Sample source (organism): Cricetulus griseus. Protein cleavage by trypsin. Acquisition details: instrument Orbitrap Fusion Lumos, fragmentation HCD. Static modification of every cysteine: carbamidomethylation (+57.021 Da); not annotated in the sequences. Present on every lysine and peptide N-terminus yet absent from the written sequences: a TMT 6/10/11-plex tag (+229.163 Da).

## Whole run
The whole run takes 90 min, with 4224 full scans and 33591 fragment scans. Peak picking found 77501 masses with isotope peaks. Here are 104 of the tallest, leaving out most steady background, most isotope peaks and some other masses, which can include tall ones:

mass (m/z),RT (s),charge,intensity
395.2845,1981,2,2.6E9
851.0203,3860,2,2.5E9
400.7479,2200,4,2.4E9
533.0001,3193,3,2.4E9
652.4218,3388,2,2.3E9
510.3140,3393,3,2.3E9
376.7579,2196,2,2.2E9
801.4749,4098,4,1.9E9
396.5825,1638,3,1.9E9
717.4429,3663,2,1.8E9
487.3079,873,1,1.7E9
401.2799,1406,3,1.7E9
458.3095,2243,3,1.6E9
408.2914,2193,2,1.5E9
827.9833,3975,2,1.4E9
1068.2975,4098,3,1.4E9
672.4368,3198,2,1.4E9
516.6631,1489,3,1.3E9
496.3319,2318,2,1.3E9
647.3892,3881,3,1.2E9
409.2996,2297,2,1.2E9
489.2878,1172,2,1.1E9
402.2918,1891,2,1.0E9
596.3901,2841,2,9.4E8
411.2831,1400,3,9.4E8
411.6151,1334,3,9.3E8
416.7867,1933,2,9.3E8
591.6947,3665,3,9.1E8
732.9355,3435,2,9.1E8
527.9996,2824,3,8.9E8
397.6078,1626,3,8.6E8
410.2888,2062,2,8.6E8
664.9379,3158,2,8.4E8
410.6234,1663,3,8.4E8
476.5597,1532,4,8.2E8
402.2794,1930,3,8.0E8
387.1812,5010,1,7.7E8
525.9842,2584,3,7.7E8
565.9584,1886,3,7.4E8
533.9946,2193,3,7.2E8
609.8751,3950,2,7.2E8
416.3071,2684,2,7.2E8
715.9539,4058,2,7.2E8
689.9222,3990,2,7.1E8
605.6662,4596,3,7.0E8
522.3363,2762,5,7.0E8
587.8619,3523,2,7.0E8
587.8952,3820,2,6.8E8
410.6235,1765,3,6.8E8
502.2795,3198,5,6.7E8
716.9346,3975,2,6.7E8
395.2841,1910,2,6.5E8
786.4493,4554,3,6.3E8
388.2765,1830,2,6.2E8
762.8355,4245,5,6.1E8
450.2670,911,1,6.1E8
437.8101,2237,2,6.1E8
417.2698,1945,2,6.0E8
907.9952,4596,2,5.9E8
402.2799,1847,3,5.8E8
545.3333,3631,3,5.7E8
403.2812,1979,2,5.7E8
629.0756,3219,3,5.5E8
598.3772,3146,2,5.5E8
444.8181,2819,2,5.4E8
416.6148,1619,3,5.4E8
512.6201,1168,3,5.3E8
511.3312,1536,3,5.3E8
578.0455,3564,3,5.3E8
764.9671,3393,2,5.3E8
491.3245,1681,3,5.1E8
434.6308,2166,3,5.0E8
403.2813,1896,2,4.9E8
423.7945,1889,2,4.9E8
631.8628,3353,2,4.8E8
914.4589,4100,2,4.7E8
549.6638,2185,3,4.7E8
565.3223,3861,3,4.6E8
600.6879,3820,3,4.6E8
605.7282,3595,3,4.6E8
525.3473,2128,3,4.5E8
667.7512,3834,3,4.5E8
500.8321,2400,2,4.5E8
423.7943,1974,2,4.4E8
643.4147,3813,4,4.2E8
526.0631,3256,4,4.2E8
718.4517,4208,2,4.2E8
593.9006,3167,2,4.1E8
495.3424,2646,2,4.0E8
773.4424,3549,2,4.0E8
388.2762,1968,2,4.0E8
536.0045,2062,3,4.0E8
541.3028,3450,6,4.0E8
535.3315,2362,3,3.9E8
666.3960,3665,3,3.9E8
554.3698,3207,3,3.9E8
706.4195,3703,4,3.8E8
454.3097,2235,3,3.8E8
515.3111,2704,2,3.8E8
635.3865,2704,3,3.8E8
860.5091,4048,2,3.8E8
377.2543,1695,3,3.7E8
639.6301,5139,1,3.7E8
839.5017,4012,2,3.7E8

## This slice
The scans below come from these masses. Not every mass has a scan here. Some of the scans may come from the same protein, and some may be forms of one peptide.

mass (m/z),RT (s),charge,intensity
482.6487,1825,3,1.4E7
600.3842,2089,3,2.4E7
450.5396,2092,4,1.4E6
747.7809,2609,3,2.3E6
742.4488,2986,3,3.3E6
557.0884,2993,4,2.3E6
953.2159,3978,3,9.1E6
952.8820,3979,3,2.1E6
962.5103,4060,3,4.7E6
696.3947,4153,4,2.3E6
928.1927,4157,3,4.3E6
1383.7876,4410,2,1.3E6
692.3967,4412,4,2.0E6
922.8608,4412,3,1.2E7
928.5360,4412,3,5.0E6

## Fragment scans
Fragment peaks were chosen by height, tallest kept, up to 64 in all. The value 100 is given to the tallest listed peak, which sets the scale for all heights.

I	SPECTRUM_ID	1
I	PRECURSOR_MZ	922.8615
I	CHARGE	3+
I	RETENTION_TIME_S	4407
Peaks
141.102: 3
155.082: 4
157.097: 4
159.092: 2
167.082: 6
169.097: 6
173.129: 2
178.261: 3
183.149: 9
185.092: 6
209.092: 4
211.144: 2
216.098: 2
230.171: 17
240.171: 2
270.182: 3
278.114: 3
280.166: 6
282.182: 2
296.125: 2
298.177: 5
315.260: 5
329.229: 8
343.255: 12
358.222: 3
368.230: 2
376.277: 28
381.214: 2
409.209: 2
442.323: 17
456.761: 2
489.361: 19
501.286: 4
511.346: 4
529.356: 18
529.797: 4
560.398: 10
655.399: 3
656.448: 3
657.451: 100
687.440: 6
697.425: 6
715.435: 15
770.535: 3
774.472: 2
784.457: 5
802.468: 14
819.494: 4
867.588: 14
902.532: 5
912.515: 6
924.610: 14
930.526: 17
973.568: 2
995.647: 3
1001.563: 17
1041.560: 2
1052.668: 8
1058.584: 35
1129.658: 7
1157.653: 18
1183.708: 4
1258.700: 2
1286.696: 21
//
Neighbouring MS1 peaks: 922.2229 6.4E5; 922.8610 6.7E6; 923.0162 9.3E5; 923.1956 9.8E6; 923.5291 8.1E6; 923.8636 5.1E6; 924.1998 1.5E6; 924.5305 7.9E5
Best hit: IVSWSQAGVEPSIMGAGPIPAIK
Confidence: 99%
Close rivals: none
Source protein: Acetyl-CoA acetyltransferase, cytosolic (LOC100760000, G3HGP4)
Identified fragments: internal-PA-CO = 141.102 | internal-GP = 155.082 | internal-GV = 157.097 | W immonium = 159.092 | internal-PS-H2O = 167.082 | internal-PA = 169.097 | internal-PI-CO = 183.149 | internal-PS = 185.092 | internal-PI = 211.144 | internal-SQ = 216.098 | whole tag = 230.171 | internal-PSI-H2O = 280.166 | internal-IPA = 282.182 | internal-PSI = 298.177 | a1 = 315.260 | y4(2+) = 329.229 | b1 = 343.255 | y1 = 376.277 | b2 = 442.323 | y2 = 489.361 | b3-H2O = 511.346 | b3 = 529.356 | y3 = 560.398 | y4 = 657.451 | a4 = 687.440 | b4-H2O = 697.425 | b4 = 715.435 | y5 = 770.535 | a5 = 774.472 | b5-H2O = 784.457 | b5 = 802.468 | y6 = 867.588 | a6 = 902.532 | b6-H2O = 912.515 | y7 = 924.610 | b6 = 930.526 | a7 = 973.568 | y8 = 995.647 | b7 = 1001.563 | b8-NH3 = 1041.560 | y9 = 1052.668 | b8 = 1058.584 | a9 = 1129.658 | b9 = 1157.653 | y10 = 1183.708 | a10 = 1258.700 | b10 = 1286.696

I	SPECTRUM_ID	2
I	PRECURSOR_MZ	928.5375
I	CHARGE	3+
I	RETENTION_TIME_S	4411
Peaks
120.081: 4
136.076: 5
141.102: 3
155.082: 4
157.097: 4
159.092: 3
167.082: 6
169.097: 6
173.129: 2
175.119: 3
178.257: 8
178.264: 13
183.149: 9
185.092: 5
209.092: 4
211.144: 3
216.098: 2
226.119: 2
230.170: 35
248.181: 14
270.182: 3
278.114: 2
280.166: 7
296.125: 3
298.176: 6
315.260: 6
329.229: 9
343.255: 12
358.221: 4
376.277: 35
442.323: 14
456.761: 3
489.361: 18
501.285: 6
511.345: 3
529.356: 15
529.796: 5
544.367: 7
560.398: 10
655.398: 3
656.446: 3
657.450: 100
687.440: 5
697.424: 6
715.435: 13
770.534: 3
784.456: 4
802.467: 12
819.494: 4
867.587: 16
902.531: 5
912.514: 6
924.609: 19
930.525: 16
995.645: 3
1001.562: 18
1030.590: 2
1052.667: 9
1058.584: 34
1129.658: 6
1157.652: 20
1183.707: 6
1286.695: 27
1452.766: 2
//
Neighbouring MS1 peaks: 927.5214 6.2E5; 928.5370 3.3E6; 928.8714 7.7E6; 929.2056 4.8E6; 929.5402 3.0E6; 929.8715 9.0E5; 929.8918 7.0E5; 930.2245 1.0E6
Best hit: IVSWSQAGVEPSIM(+15.99)GAGPIPAIK via the M+1 peak
Confidence: 50%
Close rivals: IVSWSQAGVEP(+15.99)SIMGAGPIPAIK via the M+1 peak, 35%
The doubt is over which residue is modified.
Source protein: Acetyl-CoA acetyltransferase, cytosolic (LOC100760000, G3HGP4)
Identified fragments, taking the likeliest candidate: internal-PA-CO = 141.102 | internal-GP = 155.082 | internal-GV = 157.097 | W immonium = 159.092 | internal-PS-H2O = 167.082 | internal-PA = 169.097 | internal-PI-CO = 183.149 | internal-PS = 185.092 | internal-PI = 211.144 | internal-SQ = 216.098 | internal-AGP = 226.119 | whole tag = 230.170 | internal-PSI-H2O = 280.166 | internal-PSI = 298.176 | a1 = 315.260 | y4(2+) = 329.229 | b1 = 343.255 | y1 = 376.277 | b2 = 442.323 | y2 = 489.361 | b3-H2O = 511.345 | b3 = 529.356 | y3 = 560.398 | y4 = 657.450 | a4 = 687.440 | b4-H2O = 697.424 | b4 = 715.435 | y5 = 770.534 | b5-H2O = 784.456 | b5 = 802.467 | y6 = 867.587 | a6 = 902.531 | b6-H2O = 912.514 | y7 = 924.609 | b6 = 930.525 | y8 = 995.645 | b7 = 1001.562 | a8 = 1030.590 | y9 = 1052.667 | b8 = 1058.584 | a9 = 1129.658 | b9 = 1157.652 | b10 = 1286.695 | b12-H2O = 1452.766

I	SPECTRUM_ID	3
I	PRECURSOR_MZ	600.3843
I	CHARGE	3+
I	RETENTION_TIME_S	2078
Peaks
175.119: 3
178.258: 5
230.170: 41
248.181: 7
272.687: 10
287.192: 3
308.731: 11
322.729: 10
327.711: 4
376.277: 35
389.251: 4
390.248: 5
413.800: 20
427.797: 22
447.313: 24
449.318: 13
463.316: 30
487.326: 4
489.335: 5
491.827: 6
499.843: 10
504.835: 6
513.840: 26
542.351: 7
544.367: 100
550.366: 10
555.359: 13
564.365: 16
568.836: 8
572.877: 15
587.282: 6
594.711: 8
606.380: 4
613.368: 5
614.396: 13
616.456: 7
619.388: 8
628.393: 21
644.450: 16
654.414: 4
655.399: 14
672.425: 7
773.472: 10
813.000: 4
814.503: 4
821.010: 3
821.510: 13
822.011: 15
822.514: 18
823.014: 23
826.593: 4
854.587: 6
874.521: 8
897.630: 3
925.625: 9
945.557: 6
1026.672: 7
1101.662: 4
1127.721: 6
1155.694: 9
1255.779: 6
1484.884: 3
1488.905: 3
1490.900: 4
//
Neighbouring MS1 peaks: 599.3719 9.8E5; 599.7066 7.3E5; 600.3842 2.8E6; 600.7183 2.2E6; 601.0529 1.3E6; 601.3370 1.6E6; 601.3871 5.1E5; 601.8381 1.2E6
Best hit: GKPLATTQPAK
Confidence: 99%
Close rivals: none
Source protein: Microtubule-associated protein (H671_4g12678, A0A061I677)
Identified fragments: whole tag = 230.170 | y3(2+) = 272.687 | b1 = 287.192 | b2(2+) = 322.729 | y1 = 376.277 | b4(2+) = 427.797 | y2 = 447.313 | b5(2+) = 463.316 | b6-H2O(2+) = 504.835 | b6(2+) = 513.840 | y3 = 544.367 | b7-H2O(2+) = 555.359 | b7(2+) = 564.365 | precursor-NH3(3+) = 594.711 | a2 = 616.456 | b8-H2O(2+) = 619.388 | b8(2+) = 628.393 | b2 = 644.450 | y4-H2O = 654.414 | y4-NH3 = 655.399 | y4 = 672.425 | y5 = 773.472 | a4 = 826.593 | b4 = 854.587 | y6 = 874.521 | a5 = 897.630 | b5 = 925.625 | y7 = 945.557 | b6 = 1026.672 | b7 = 1127.721 | y9 = 1155.694 | b8 = 1255.779

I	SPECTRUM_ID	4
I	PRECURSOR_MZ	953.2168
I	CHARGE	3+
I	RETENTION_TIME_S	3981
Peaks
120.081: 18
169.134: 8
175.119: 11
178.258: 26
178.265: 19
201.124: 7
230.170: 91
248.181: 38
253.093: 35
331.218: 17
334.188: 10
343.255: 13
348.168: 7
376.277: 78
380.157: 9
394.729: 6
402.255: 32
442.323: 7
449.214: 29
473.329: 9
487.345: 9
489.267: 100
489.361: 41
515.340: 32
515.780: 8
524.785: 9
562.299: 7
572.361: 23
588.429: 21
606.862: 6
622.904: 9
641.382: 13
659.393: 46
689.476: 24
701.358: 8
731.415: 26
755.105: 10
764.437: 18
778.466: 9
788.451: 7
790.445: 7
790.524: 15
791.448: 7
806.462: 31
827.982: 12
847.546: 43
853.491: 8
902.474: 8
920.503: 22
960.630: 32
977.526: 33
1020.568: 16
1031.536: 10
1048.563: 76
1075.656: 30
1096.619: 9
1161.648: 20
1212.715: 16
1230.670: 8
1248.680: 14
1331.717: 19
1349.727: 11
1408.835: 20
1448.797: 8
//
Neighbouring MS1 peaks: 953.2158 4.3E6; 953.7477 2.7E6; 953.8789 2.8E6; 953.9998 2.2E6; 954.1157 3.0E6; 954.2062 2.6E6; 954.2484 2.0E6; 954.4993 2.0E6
Best hit: TAIGSFNGALSTVPVHDLGTTVIK via the M+1 peak
Confidence: 99%
Close rivals: none
Source protein: Acetyl-CoA acetyltransferase, cytosolic (LOC100760000, G3HGP4)
Identified fragments: F immonium = 120.081 | internal-LS = 201.124 | whole tag = 230.170 | internal-HD = 253.093 | b1 = 331.218 | internal-PVH = 334.188 | y1 = 376.277 | b2 = 402.255 | internal-PVHD = 449.214 | a3 = 487.345 | y2 = 489.361 | b3 = 515.340 | internal-PVHDL = 562.299 | b4 = 572.361 | y3 = 588.429 | y9(2+) = 606.862 | b5-H2O = 641.382 | b5 = 659.393 | y4 = 689.476 | a6 = 778.466 | b6-H2O = 788.451 | y5 = 790.524 | b6 = 806.462 | y6 = 847.546 | b7 = 920.503 | y7 = 960.630 | b8 = 977.526 | a9 = 1020.568 | b9-NH3 = 1031.536 | b9 = 1048.563 | y8 = 1075.656 | b10 = 1161.648 | y9 = 1212.715 | b11-H2O = 1230.670 | b11 = 1248.680 | b12-H2O = 1331.717 | b12 = 1349.727 | y11 = 1408.835 | b13 = 1448.797

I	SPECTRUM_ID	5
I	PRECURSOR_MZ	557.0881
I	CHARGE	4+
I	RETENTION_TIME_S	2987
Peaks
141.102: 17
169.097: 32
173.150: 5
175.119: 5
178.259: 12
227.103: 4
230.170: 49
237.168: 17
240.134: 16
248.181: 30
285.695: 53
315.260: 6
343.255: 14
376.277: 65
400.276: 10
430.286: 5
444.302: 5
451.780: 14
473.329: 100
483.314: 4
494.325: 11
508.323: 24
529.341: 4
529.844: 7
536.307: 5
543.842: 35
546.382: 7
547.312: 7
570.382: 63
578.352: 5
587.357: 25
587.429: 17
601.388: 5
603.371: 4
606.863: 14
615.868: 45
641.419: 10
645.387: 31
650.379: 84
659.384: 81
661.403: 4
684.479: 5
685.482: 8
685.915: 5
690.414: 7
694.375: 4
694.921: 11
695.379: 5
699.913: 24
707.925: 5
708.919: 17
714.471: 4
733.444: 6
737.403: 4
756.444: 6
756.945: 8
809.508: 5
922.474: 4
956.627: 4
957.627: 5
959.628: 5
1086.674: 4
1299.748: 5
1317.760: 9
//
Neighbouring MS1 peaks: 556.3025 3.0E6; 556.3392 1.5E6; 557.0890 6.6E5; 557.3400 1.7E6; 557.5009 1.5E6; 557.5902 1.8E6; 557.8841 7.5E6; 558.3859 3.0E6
Best hit: KPMSLASGSVPAAPPK
Confidence: 99%
Close rivals: none
Source protein: Microtubule-associated protein (H671_4g12678, A0A061I677)
Identified fragments: internal-PA-CO = 141.102 | internal-PA = 169.097 | whole tag = 230.170 | y2(2+) = 237.168 | internal-PAA = 240.134 | y3(2+) = 285.695 | y1 = 376.277 | b4(2+) = 451.780 | y2 = 473.329 | b5(2+) = 508.323 | b6(2+) = 543.842 | y3 = 570.382 | b7-H2O(2+) = 578.352 | b7(2+) = 587.357 | b1 = 587.429 | b8-H2O(2+) = 606.863 | b8(2+) = 615.868 | y4 = 641.419 | b9-H2O(2+) = 650.379 | b9(2+) = 659.384 | b2 = 684.479 | b10-H2O(2+) = 699.913 | b10(2+) = 708.919 | y6 = 809.508 | b6 = 1086.674 | b9-H2O = 1299.748 | b9 = 1317.760

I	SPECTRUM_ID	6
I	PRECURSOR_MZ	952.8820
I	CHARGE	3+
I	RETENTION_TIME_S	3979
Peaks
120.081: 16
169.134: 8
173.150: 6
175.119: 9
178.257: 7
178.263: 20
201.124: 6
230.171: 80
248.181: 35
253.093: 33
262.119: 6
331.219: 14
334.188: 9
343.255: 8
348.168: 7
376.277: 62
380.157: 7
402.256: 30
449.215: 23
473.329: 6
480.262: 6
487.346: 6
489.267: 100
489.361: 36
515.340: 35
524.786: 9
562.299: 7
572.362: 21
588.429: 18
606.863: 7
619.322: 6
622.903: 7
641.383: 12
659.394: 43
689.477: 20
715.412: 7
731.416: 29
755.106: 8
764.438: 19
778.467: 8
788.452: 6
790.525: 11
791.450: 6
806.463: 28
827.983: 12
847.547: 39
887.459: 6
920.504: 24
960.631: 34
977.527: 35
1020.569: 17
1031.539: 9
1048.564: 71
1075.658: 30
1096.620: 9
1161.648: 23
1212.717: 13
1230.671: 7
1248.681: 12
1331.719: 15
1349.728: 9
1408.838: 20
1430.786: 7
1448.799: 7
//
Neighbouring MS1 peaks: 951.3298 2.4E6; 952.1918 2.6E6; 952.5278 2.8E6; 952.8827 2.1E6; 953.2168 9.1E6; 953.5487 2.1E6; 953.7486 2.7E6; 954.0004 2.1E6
Best hit: TAIGSFNGALSTVPVHDLGTTVIK
Confidence: 99%
Close rivals: none
Source protein: Acetyl-CoA acetyltransferase, cytosolic (LOC100760000, G3HGP4)
Identified fragments: F immonium = 120.081 | internal-LS = 201.124 | whole tag = 230.171 | internal-HD = 253.093 | internal-FN = 262.119 | b1 = 331.219 | internal-PVH = 334.188 | y1 = 376.277 | b2 = 402.256 | internal-PVHD = 449.215 | a3 = 487.346 | y2 = 489.361 | b3 = 515.340 | internal-PVHDL = 562.299 | b4 = 572.362 | y3 = 588.429 | y9(2+) = 606.863 | internal-PVHDLG = 619.322 | b5-H2O = 641.383 | b5 = 659.394 | y4 = 689.477 | a6 = 778.467 | b6-H2O = 788.452 | y5 = 790.525 | b6 = 806.463 | y6 = 847.547 | b7 = 920.504 | y7 = 960.631 | b8 = 977.527 | a9 = 1020.569 | b9-NH3 = 1031.539 | b9 = 1048.564 | y8 = 1075.658 | b10 = 1161.648 | y9 = 1212.717 | b11-H2O = 1230.671 | b11 = 1248.681 | b12-H2O = 1331.719 | b12 = 1349.728 | y11 = 1408.838 | b13-H2O = 1430.786 | b13 = 1448.799

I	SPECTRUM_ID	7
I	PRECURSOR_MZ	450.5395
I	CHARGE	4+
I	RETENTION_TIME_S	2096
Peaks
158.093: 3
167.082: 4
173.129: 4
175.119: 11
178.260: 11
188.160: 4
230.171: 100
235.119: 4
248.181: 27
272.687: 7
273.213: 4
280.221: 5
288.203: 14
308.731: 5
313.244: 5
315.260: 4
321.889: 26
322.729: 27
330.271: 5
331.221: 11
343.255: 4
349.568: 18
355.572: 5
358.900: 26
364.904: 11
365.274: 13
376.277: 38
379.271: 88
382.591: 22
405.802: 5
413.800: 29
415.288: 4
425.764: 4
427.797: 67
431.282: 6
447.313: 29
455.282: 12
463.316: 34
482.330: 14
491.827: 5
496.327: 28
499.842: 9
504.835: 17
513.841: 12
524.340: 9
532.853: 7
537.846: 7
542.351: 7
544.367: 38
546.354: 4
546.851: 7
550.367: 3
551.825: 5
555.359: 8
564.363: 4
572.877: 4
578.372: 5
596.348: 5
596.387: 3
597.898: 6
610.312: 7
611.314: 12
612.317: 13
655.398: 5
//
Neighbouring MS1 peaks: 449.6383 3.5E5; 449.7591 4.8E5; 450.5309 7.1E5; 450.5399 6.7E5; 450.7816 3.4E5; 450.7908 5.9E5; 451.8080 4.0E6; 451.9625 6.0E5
The same neutral mass as scan 3, at another charge and at about the same time. Recurring here: that scan's b4(2+), b5(2+), b6(2+), b7(2+), y1, y2, y3 and y3(2+).
Best hit: GKPLATTQPAK
Confidence: 99%
Close rivals: none
Source protein: Microtubule-associated protein (H671_4g12678, A0A061I677)
Identified fragments: whole tag = 230.171 | y3(2+) = 272.687 | b2(2+) = 322.729 | y1 = 376.277 | b4(2+) = 427.797 | y2 = 447.313 | b5(2+) = 463.316 | b6-H2O(2+) = 504.835 | b6(2+) = 513.841 | y3 = 544.367 | b7-H2O(2+) = 555.359 | b7(2+) = 564.363 | y4-NH3 = 655.398

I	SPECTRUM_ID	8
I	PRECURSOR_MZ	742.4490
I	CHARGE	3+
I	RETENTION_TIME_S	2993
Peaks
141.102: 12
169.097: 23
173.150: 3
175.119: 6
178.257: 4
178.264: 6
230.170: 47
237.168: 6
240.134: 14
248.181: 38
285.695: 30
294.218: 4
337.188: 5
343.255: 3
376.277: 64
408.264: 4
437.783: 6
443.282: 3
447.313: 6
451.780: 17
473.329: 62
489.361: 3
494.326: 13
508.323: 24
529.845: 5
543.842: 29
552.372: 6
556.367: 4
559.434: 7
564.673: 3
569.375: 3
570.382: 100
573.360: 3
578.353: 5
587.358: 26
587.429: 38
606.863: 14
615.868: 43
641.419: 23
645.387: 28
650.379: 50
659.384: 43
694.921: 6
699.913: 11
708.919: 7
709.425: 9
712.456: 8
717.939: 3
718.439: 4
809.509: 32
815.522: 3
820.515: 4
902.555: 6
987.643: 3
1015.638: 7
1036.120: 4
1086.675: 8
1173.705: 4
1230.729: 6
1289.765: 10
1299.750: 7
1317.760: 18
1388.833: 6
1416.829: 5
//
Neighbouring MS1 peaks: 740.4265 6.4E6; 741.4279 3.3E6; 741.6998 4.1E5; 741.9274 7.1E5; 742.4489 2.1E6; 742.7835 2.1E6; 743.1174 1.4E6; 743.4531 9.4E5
Same neutral mass as scan 5, at another charge and at about the same time. The peaks in common include scan 5's b10(2+), y1, y2, y2(2+), y3, y3(2+), y4 and y6.
Best hit: KPMSLASGSVPAAPPK
Confidence: 99%
Close rivals: none
Source protein: Microtubule-associated protein (H671_4g12678, A0A061I677)
Identified fragments: internal-PA-CO = 141.102 | internal-PA = 169.097 | whole tag = 230.170 | y2(2+) = 237.168 | internal-PAA = 240.134 | y3(2+) = 285.695 | b1(2+) = 294.218 | internal-PAAP = 337.188 | y1 = 376.277 | b3(2+) = 408.264 | b4(2+) = 451.780 | y2 = 473.329 | b5(2+) = 508.323 | b6(2+) = 543.842 | y3-H2O = 552.372 | a1 = 559.434 | y3 = 570.382 | b7-H2O(2+) = 578.353 | b7(2+) = 587.358 | b1 = 587.429 | b8-H2O(2+) = 606.863 | b8(2+) = 615.868 | y4 = 641.419 | b9-H2O(2+) = 650.379 | b9(2+) = 659.384 | b10-H2O(2+) = 699.913 | b10(2+) = 708.919 | b10(2+) M+1 = 709.425 | y5 = 712.456 | y6 = 809.509 | b3 = 815.522 | b4 = 902.555 | a5 = 987.643 | b5 = 1015.638 | b6 = 1086.675 | b7 = 1173.705 | b8 = 1230.729 | a9 = 1289.765 | b9-H2O = 1299.750 | b9 = 1317.760 | a10 = 1388.833 | b10 = 1416.829

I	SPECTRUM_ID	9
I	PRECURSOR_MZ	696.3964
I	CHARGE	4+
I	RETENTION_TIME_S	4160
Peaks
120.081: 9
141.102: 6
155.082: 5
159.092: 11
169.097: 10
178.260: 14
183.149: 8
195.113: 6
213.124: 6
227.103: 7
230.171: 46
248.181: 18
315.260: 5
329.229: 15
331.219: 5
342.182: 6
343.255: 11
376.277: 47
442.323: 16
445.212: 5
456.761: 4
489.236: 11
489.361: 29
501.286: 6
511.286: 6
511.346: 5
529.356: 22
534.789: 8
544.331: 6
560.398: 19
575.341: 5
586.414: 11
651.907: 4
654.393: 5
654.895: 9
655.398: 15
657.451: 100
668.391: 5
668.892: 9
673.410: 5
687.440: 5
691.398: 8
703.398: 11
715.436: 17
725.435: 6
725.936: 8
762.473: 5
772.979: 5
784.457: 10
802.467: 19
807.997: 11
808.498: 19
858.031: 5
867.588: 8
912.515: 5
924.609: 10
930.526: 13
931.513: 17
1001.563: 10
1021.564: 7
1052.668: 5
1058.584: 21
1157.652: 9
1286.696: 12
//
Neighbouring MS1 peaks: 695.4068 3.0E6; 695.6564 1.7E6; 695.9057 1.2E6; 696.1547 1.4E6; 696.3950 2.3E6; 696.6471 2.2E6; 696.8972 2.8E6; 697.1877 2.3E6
Against scan 1, the neutral mass is about 15.99 Da heavier. The peaks in common include that scan's y1, y2, y3, y4, y4(2+), y6, y7 and y9.
Best hit: IVSWSQAGVEPSIM(+15.99)GAGPIPAIK
Confidence: 99%
Close rivals: none
Source protein: Acetyl-CoA acetyltransferase, cytosolic (LOC100760000, G3HGP4)
Identified fragments: internal-PA-CO = 141.102 | internal-GP = 155.082 | W immonium = 159.092 | internal-PA = 169.097 | internal-EP = 227.103 | whole tag = 230.171 | a1 = 315.260 | y4(2+) = 329.229 | b1 = 343.255 | y1 = 376.277 | b2 = 442.323 | internal-PSIM(+15.99) = 445.212 | y2 = 489.361 | b3-H2O = 511.346 | b3 = 529.356 | y3 = 560.398 | y4 = 657.451 | a4 = 687.440 | b4 = 715.436 | b5-H2O = 784.457 | b5 = 802.467 | y6 = 867.588 | b6-H2O = 912.515 | y7 = 924.609 | b6 = 930.526 | b7 = 1001.563 | y9 = 1052.668 | b8 = 1058.584 | b9 = 1157.652 | b10 = 1286.696

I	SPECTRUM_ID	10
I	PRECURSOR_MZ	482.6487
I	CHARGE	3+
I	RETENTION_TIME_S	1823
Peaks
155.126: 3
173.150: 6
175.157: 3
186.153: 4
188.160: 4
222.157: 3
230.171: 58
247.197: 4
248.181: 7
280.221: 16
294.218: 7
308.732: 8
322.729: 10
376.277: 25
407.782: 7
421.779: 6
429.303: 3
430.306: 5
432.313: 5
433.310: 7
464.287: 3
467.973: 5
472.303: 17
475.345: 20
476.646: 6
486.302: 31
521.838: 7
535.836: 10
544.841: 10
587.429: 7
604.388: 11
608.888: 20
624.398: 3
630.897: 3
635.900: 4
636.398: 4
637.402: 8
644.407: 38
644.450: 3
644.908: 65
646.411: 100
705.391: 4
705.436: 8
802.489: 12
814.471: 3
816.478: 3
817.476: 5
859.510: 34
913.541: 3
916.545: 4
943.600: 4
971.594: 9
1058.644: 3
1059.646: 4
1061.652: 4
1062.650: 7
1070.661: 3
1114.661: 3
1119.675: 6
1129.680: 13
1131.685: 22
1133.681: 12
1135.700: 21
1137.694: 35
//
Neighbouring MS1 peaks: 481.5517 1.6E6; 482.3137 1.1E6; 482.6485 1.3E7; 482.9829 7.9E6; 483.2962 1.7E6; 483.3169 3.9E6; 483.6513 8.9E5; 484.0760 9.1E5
Best hit: KGPTEVK
Confidence: 99%
Close rivals: none
Source protein: Acetyl-CoA acetyltransferase, cytosolic (LOC100760000, G3HGP4)
Identified fragments: whole tag = 230.171 | b1(2+) = 294.218 | b2(2+) = 322.729 | y1 = 376.277 | b4(2+) = 421.779 | y2 = 475.345 | precursor-H2O(3+) = 476.646 | b5(2+) = 486.302 | b6(2+) = 535.836 | b1 = 587.429 | y3 = 604.388 | b2 = 644.450 | y4 = 705.436 | y5 = 802.489 | y6 = 859.510 | a5 = 943.600 | b5 = 971.594 | b6 = 1070.661

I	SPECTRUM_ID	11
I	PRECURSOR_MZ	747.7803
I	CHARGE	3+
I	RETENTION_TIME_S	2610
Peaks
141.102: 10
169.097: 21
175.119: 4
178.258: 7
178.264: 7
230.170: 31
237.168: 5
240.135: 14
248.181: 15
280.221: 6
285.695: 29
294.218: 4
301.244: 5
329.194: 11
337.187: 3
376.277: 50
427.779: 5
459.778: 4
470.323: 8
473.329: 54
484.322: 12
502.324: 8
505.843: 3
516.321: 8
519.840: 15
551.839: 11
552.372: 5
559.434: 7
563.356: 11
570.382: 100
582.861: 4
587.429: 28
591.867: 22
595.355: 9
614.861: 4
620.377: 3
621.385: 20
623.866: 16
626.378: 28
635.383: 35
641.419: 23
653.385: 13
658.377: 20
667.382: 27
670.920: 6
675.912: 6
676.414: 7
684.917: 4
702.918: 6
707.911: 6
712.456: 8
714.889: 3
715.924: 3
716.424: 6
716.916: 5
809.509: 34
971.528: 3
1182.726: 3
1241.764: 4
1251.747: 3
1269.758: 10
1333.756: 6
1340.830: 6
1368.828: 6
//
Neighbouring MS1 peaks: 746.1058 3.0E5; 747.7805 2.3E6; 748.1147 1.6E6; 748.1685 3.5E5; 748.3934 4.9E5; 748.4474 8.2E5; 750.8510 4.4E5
Against scan 8, the neutral mass is about 15.99 Da heavier. Shared peaks include scan 8's y1, y2, y2(2+), y3, y3(2+), y4, y5 and y6. Moved by the same mass, divided by the ion's charge: that scan's b4(2+) to 459.778, b5(2+) to 516.321, b6(2+) to 551.839, b7(2+) to 595.355, b8(2+) to 623.866.
Best hit: KPM(+15.99)SLASGSVPAAPPK
Confidence: 99%
Close rivals: none
Source protein: Microtubule-associated protein (H671_4g12678, A0A061I677)
Identified fragments: internal-PA-CO = 141.102 | internal-PA = 169.097 | whole tag = 230.170 | y2(2+) = 237.168 | internal-PAA = 240.135 | y3(2+) = 285.695 | b1(2+) = 294.218 | internal-PAAP = 337.187 | y1 = 376.277 | b4(2+) = 459.778 | y2 = 473.329 | b5(2+) = 516.321 | b6(2+) = 551.839 | y3-H2O = 552.372 | a1 = 559.434 | y3 = 570.382 | b1 = 587.429 | b7(2+) = 595.355 | b8-H2O(2+) = 614.861 | b8(2+) = 623.866 | y4 = 641.419 | y12-H2O(2+) = 653.385 | b9-H2O(2+) = 658.377 | b9(2+) = 667.382 | b10-H2O(2+) = 707.911 | y5 = 712.456 | b10(2+) = 716.916 | y6 = 809.509 | b8-CH4SO = 1182.726 | b9-CH4SO = 1269.758 | b9 = 1333.756 | b10-CH4SO = 1368.828

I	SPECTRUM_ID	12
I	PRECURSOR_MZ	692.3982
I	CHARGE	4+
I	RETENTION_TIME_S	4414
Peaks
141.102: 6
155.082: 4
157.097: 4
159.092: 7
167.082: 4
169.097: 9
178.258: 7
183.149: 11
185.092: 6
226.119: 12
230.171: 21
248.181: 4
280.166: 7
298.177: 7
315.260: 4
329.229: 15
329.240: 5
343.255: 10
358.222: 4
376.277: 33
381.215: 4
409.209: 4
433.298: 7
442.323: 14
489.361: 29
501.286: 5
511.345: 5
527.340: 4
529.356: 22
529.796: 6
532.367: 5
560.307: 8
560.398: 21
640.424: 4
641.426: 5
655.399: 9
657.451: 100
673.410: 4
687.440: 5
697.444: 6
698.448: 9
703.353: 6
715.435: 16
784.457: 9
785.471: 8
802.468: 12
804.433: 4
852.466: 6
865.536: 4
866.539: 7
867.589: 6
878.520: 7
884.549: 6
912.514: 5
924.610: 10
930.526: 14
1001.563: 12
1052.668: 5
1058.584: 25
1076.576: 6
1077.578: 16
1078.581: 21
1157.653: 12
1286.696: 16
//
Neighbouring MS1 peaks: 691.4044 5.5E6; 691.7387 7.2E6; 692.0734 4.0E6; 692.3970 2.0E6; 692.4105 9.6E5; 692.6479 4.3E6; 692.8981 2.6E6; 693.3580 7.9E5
Same neutral mass as scan 1, at another charge and at about the same time. Recurring here: scan 1's y1, y2, y3, y4, y4(2+), y6, y7 and y9.
Best hit: IVSWSQAGVEPSIMGAGPIPAIK
Confidence: 99%
Close rivals: none
Source protein: Acetyl-CoA acetyltransferase, cytosolic (LOC100760000, G3HGP4)
Identified fragments: internal-PA-CO = 141.102 | internal-GP = 155.082 | internal-GV = 157.097 | W immonium = 159.092 | internal-PS-H2O = 167.082 | internal-PA = 169.097 | internal-PS = 185.092 | internal-AGP = 226.119 | whole tag = 230.171 | internal-PSI-H2O = 280.166 | internal-PSI = 298.177 | a1 = 315.260 | y4(2+) = 329.229 | b1 = 343.255 | y1 = 376.277 | b2 = 442.323 | y2 = 489.361 | b3-H2O = 511.345 | b3 = 529.356 | y20(4+) = 560.307 | y3 = 560.398 | y4-NH3 = 640.424 | y4 = 657.451 | a4 = 687.440 | b4 = 715.435 | b5-H2O = 784.457 | b5 = 802.468 | y6 = 867.589 | b6-H2O = 912.514 | y7 = 924.610 | b6 = 930.526 | b7 = 1001.563 | y9 = 1052.668 | b8 = 1058.584 | b9 = 1157.653 | b10 = 1286.696

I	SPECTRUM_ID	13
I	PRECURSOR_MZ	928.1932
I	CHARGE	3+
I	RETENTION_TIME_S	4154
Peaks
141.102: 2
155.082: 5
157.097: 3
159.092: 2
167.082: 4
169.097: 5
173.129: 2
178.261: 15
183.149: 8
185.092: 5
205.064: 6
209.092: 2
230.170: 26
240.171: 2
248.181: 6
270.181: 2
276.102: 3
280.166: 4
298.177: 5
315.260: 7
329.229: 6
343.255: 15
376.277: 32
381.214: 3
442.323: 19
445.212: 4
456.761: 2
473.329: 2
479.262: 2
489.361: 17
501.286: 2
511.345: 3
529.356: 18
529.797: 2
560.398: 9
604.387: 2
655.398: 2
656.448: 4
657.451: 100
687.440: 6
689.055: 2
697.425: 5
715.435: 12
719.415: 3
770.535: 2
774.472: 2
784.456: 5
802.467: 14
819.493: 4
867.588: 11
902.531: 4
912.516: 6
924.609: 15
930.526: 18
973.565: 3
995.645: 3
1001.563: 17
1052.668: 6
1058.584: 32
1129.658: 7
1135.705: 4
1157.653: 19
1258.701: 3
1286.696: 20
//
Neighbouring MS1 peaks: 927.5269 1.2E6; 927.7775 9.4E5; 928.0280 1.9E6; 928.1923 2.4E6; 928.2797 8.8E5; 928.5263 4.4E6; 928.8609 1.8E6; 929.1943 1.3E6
Same neutral mass as scan 9, in a different charge state and at about the same time. The peaks in common include that scan's y1, y2, y3, y4, y4(2+), y6, y7 and y9.
Best hit: IVSWSQAGVEPSIM(+15.99)GAGPIPAIK
Confidence: 99%
Close rivals: none
Source protein: Acetyl-CoA acetyltransferase, cytosolic (LOC100760000, G3HGP4)
Identified fragments: internal-PA-CO = 141.102 | internal-GP = 155.082 | internal-GV = 157.097 | W immonium = 159.092 | internal-PS-H2O = 167.082 | internal-PA = 169.097 | internal-PS = 185.092 | internal-M(+15.99)G = 205.064 | whole tag = 230.170 | internal-M(+15.99)GA = 276.102 | internal-PSI-H2O = 280.166 | internal-PSI = 298.177 | a1 = 315.260 | y4(2+) = 329.229 | b1 = 343.255 | y1 = 376.277 | b2 = 442.323 | internal-PSIM(+15.99) = 445.212 | y2 = 489.361 | b3-H2O = 511.345 | b3 = 529.356 | y3 = 560.398 | y4 = 657.451 | a4 = 687.440 | b4-H2O = 697.425 | b4 = 715.435 | y5 = 770.535 | a5 = 774.472 | b5-H2O = 784.456 | b5 = 802.467 | y6 = 867.588 | a6 = 902.531 | b6-H2O = 912.516 | y7 = 924.609 | b6 = 930.526 | a7 = 973.565 | y8 = 995.645 | b7 = 1001.563 | y9 = 1052.668 | b8 = 1058.584 | a9 = 1129.658 | y10-CH4SO = 1135.705 | b9 = 1157.653 | a10 = 1258.701 | b10 = 1286.696

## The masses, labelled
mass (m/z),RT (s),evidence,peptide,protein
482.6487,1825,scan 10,KGPTEVK,"Acetyl-CoA acetyltransferase, cytosolic (G3HGP4)"
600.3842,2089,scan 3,GKPLATTQPAK,Microtubule-associated protein (A0A061I677)
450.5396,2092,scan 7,GKPLATTQPAK,Microtubule-associated protein (A0A061I677)
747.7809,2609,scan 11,KPM(+15.99)SLASGSVPAAPPK,Microtubule-associated protein (A0A061I677)
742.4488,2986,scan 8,KPMSLASGSVPAAPPK,Microtubule-associated protein (A0A061I677)
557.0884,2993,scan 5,KPMSLASGSVPAAPPK,Microtubule-associated protein (A0A061I677)
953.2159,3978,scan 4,TAIGSFNGALSTVPVHDLGTTVIK via the M+1 peak,"Acetyl-CoA acetyltransferase, cytosolic (G3HGP4)"
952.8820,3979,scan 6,TAIGSFNGALSTVPVHDLGTTVIK,"Acetyl-CoA acetyltransferase, cytosolic (G3HGP4)"
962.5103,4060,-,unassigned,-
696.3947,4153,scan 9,IVSWSQAGVEPSIM(+15.99)GAGPIPAIK,"Acetyl-CoA acetyltransferase, cytosolic (G3HGP4)"
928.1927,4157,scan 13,IVSWSQAGVEPSIM(+15.99)GAGPIPAIK,"Acetyl-CoA acetyltransferase, cytosolic (G3HGP4)"
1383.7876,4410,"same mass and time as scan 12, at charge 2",IVSWSQAGVEPSIMGAGPIPAIK,"Acetyl-CoA acetyltransferase, cytosolic (G3HGP4)"
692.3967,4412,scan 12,IVSWSQAGVEPSIMGAGPIPAIK,"Acetyl-CoA acetyltransferase, cytosolic (G3HGP4)"
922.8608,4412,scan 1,IVSWSQAGVEPSIMGAGPIPAIK,"Acetyl-CoA acetyltransferase, cytosolic (G3HGP4)"
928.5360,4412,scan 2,IVSWSQAGVEPSIM(+15.99)GAGPIPAIK via the M+1 peak (site uncertain),"Acetyl-CoA acetyltransferase, cytosolic (G3HGP4)"

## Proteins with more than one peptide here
- Scans 1, 2, 4, 6, 9, 10, 12 and 13: 3 peptides of Acetyl-CoA acetyltransferase, cytosolic (LOC100760000, G3HGP4). These scans cover residues 16-39, 211-217 and 280-302 of its 397 residues.
- Scans 3, 5, 7, 8 and 11: 2 peptides of Microtubule-associated protein (H671_4g12678, A0A061I677). These scans cover residues 667-677 and 705-720 of its 1118 residues.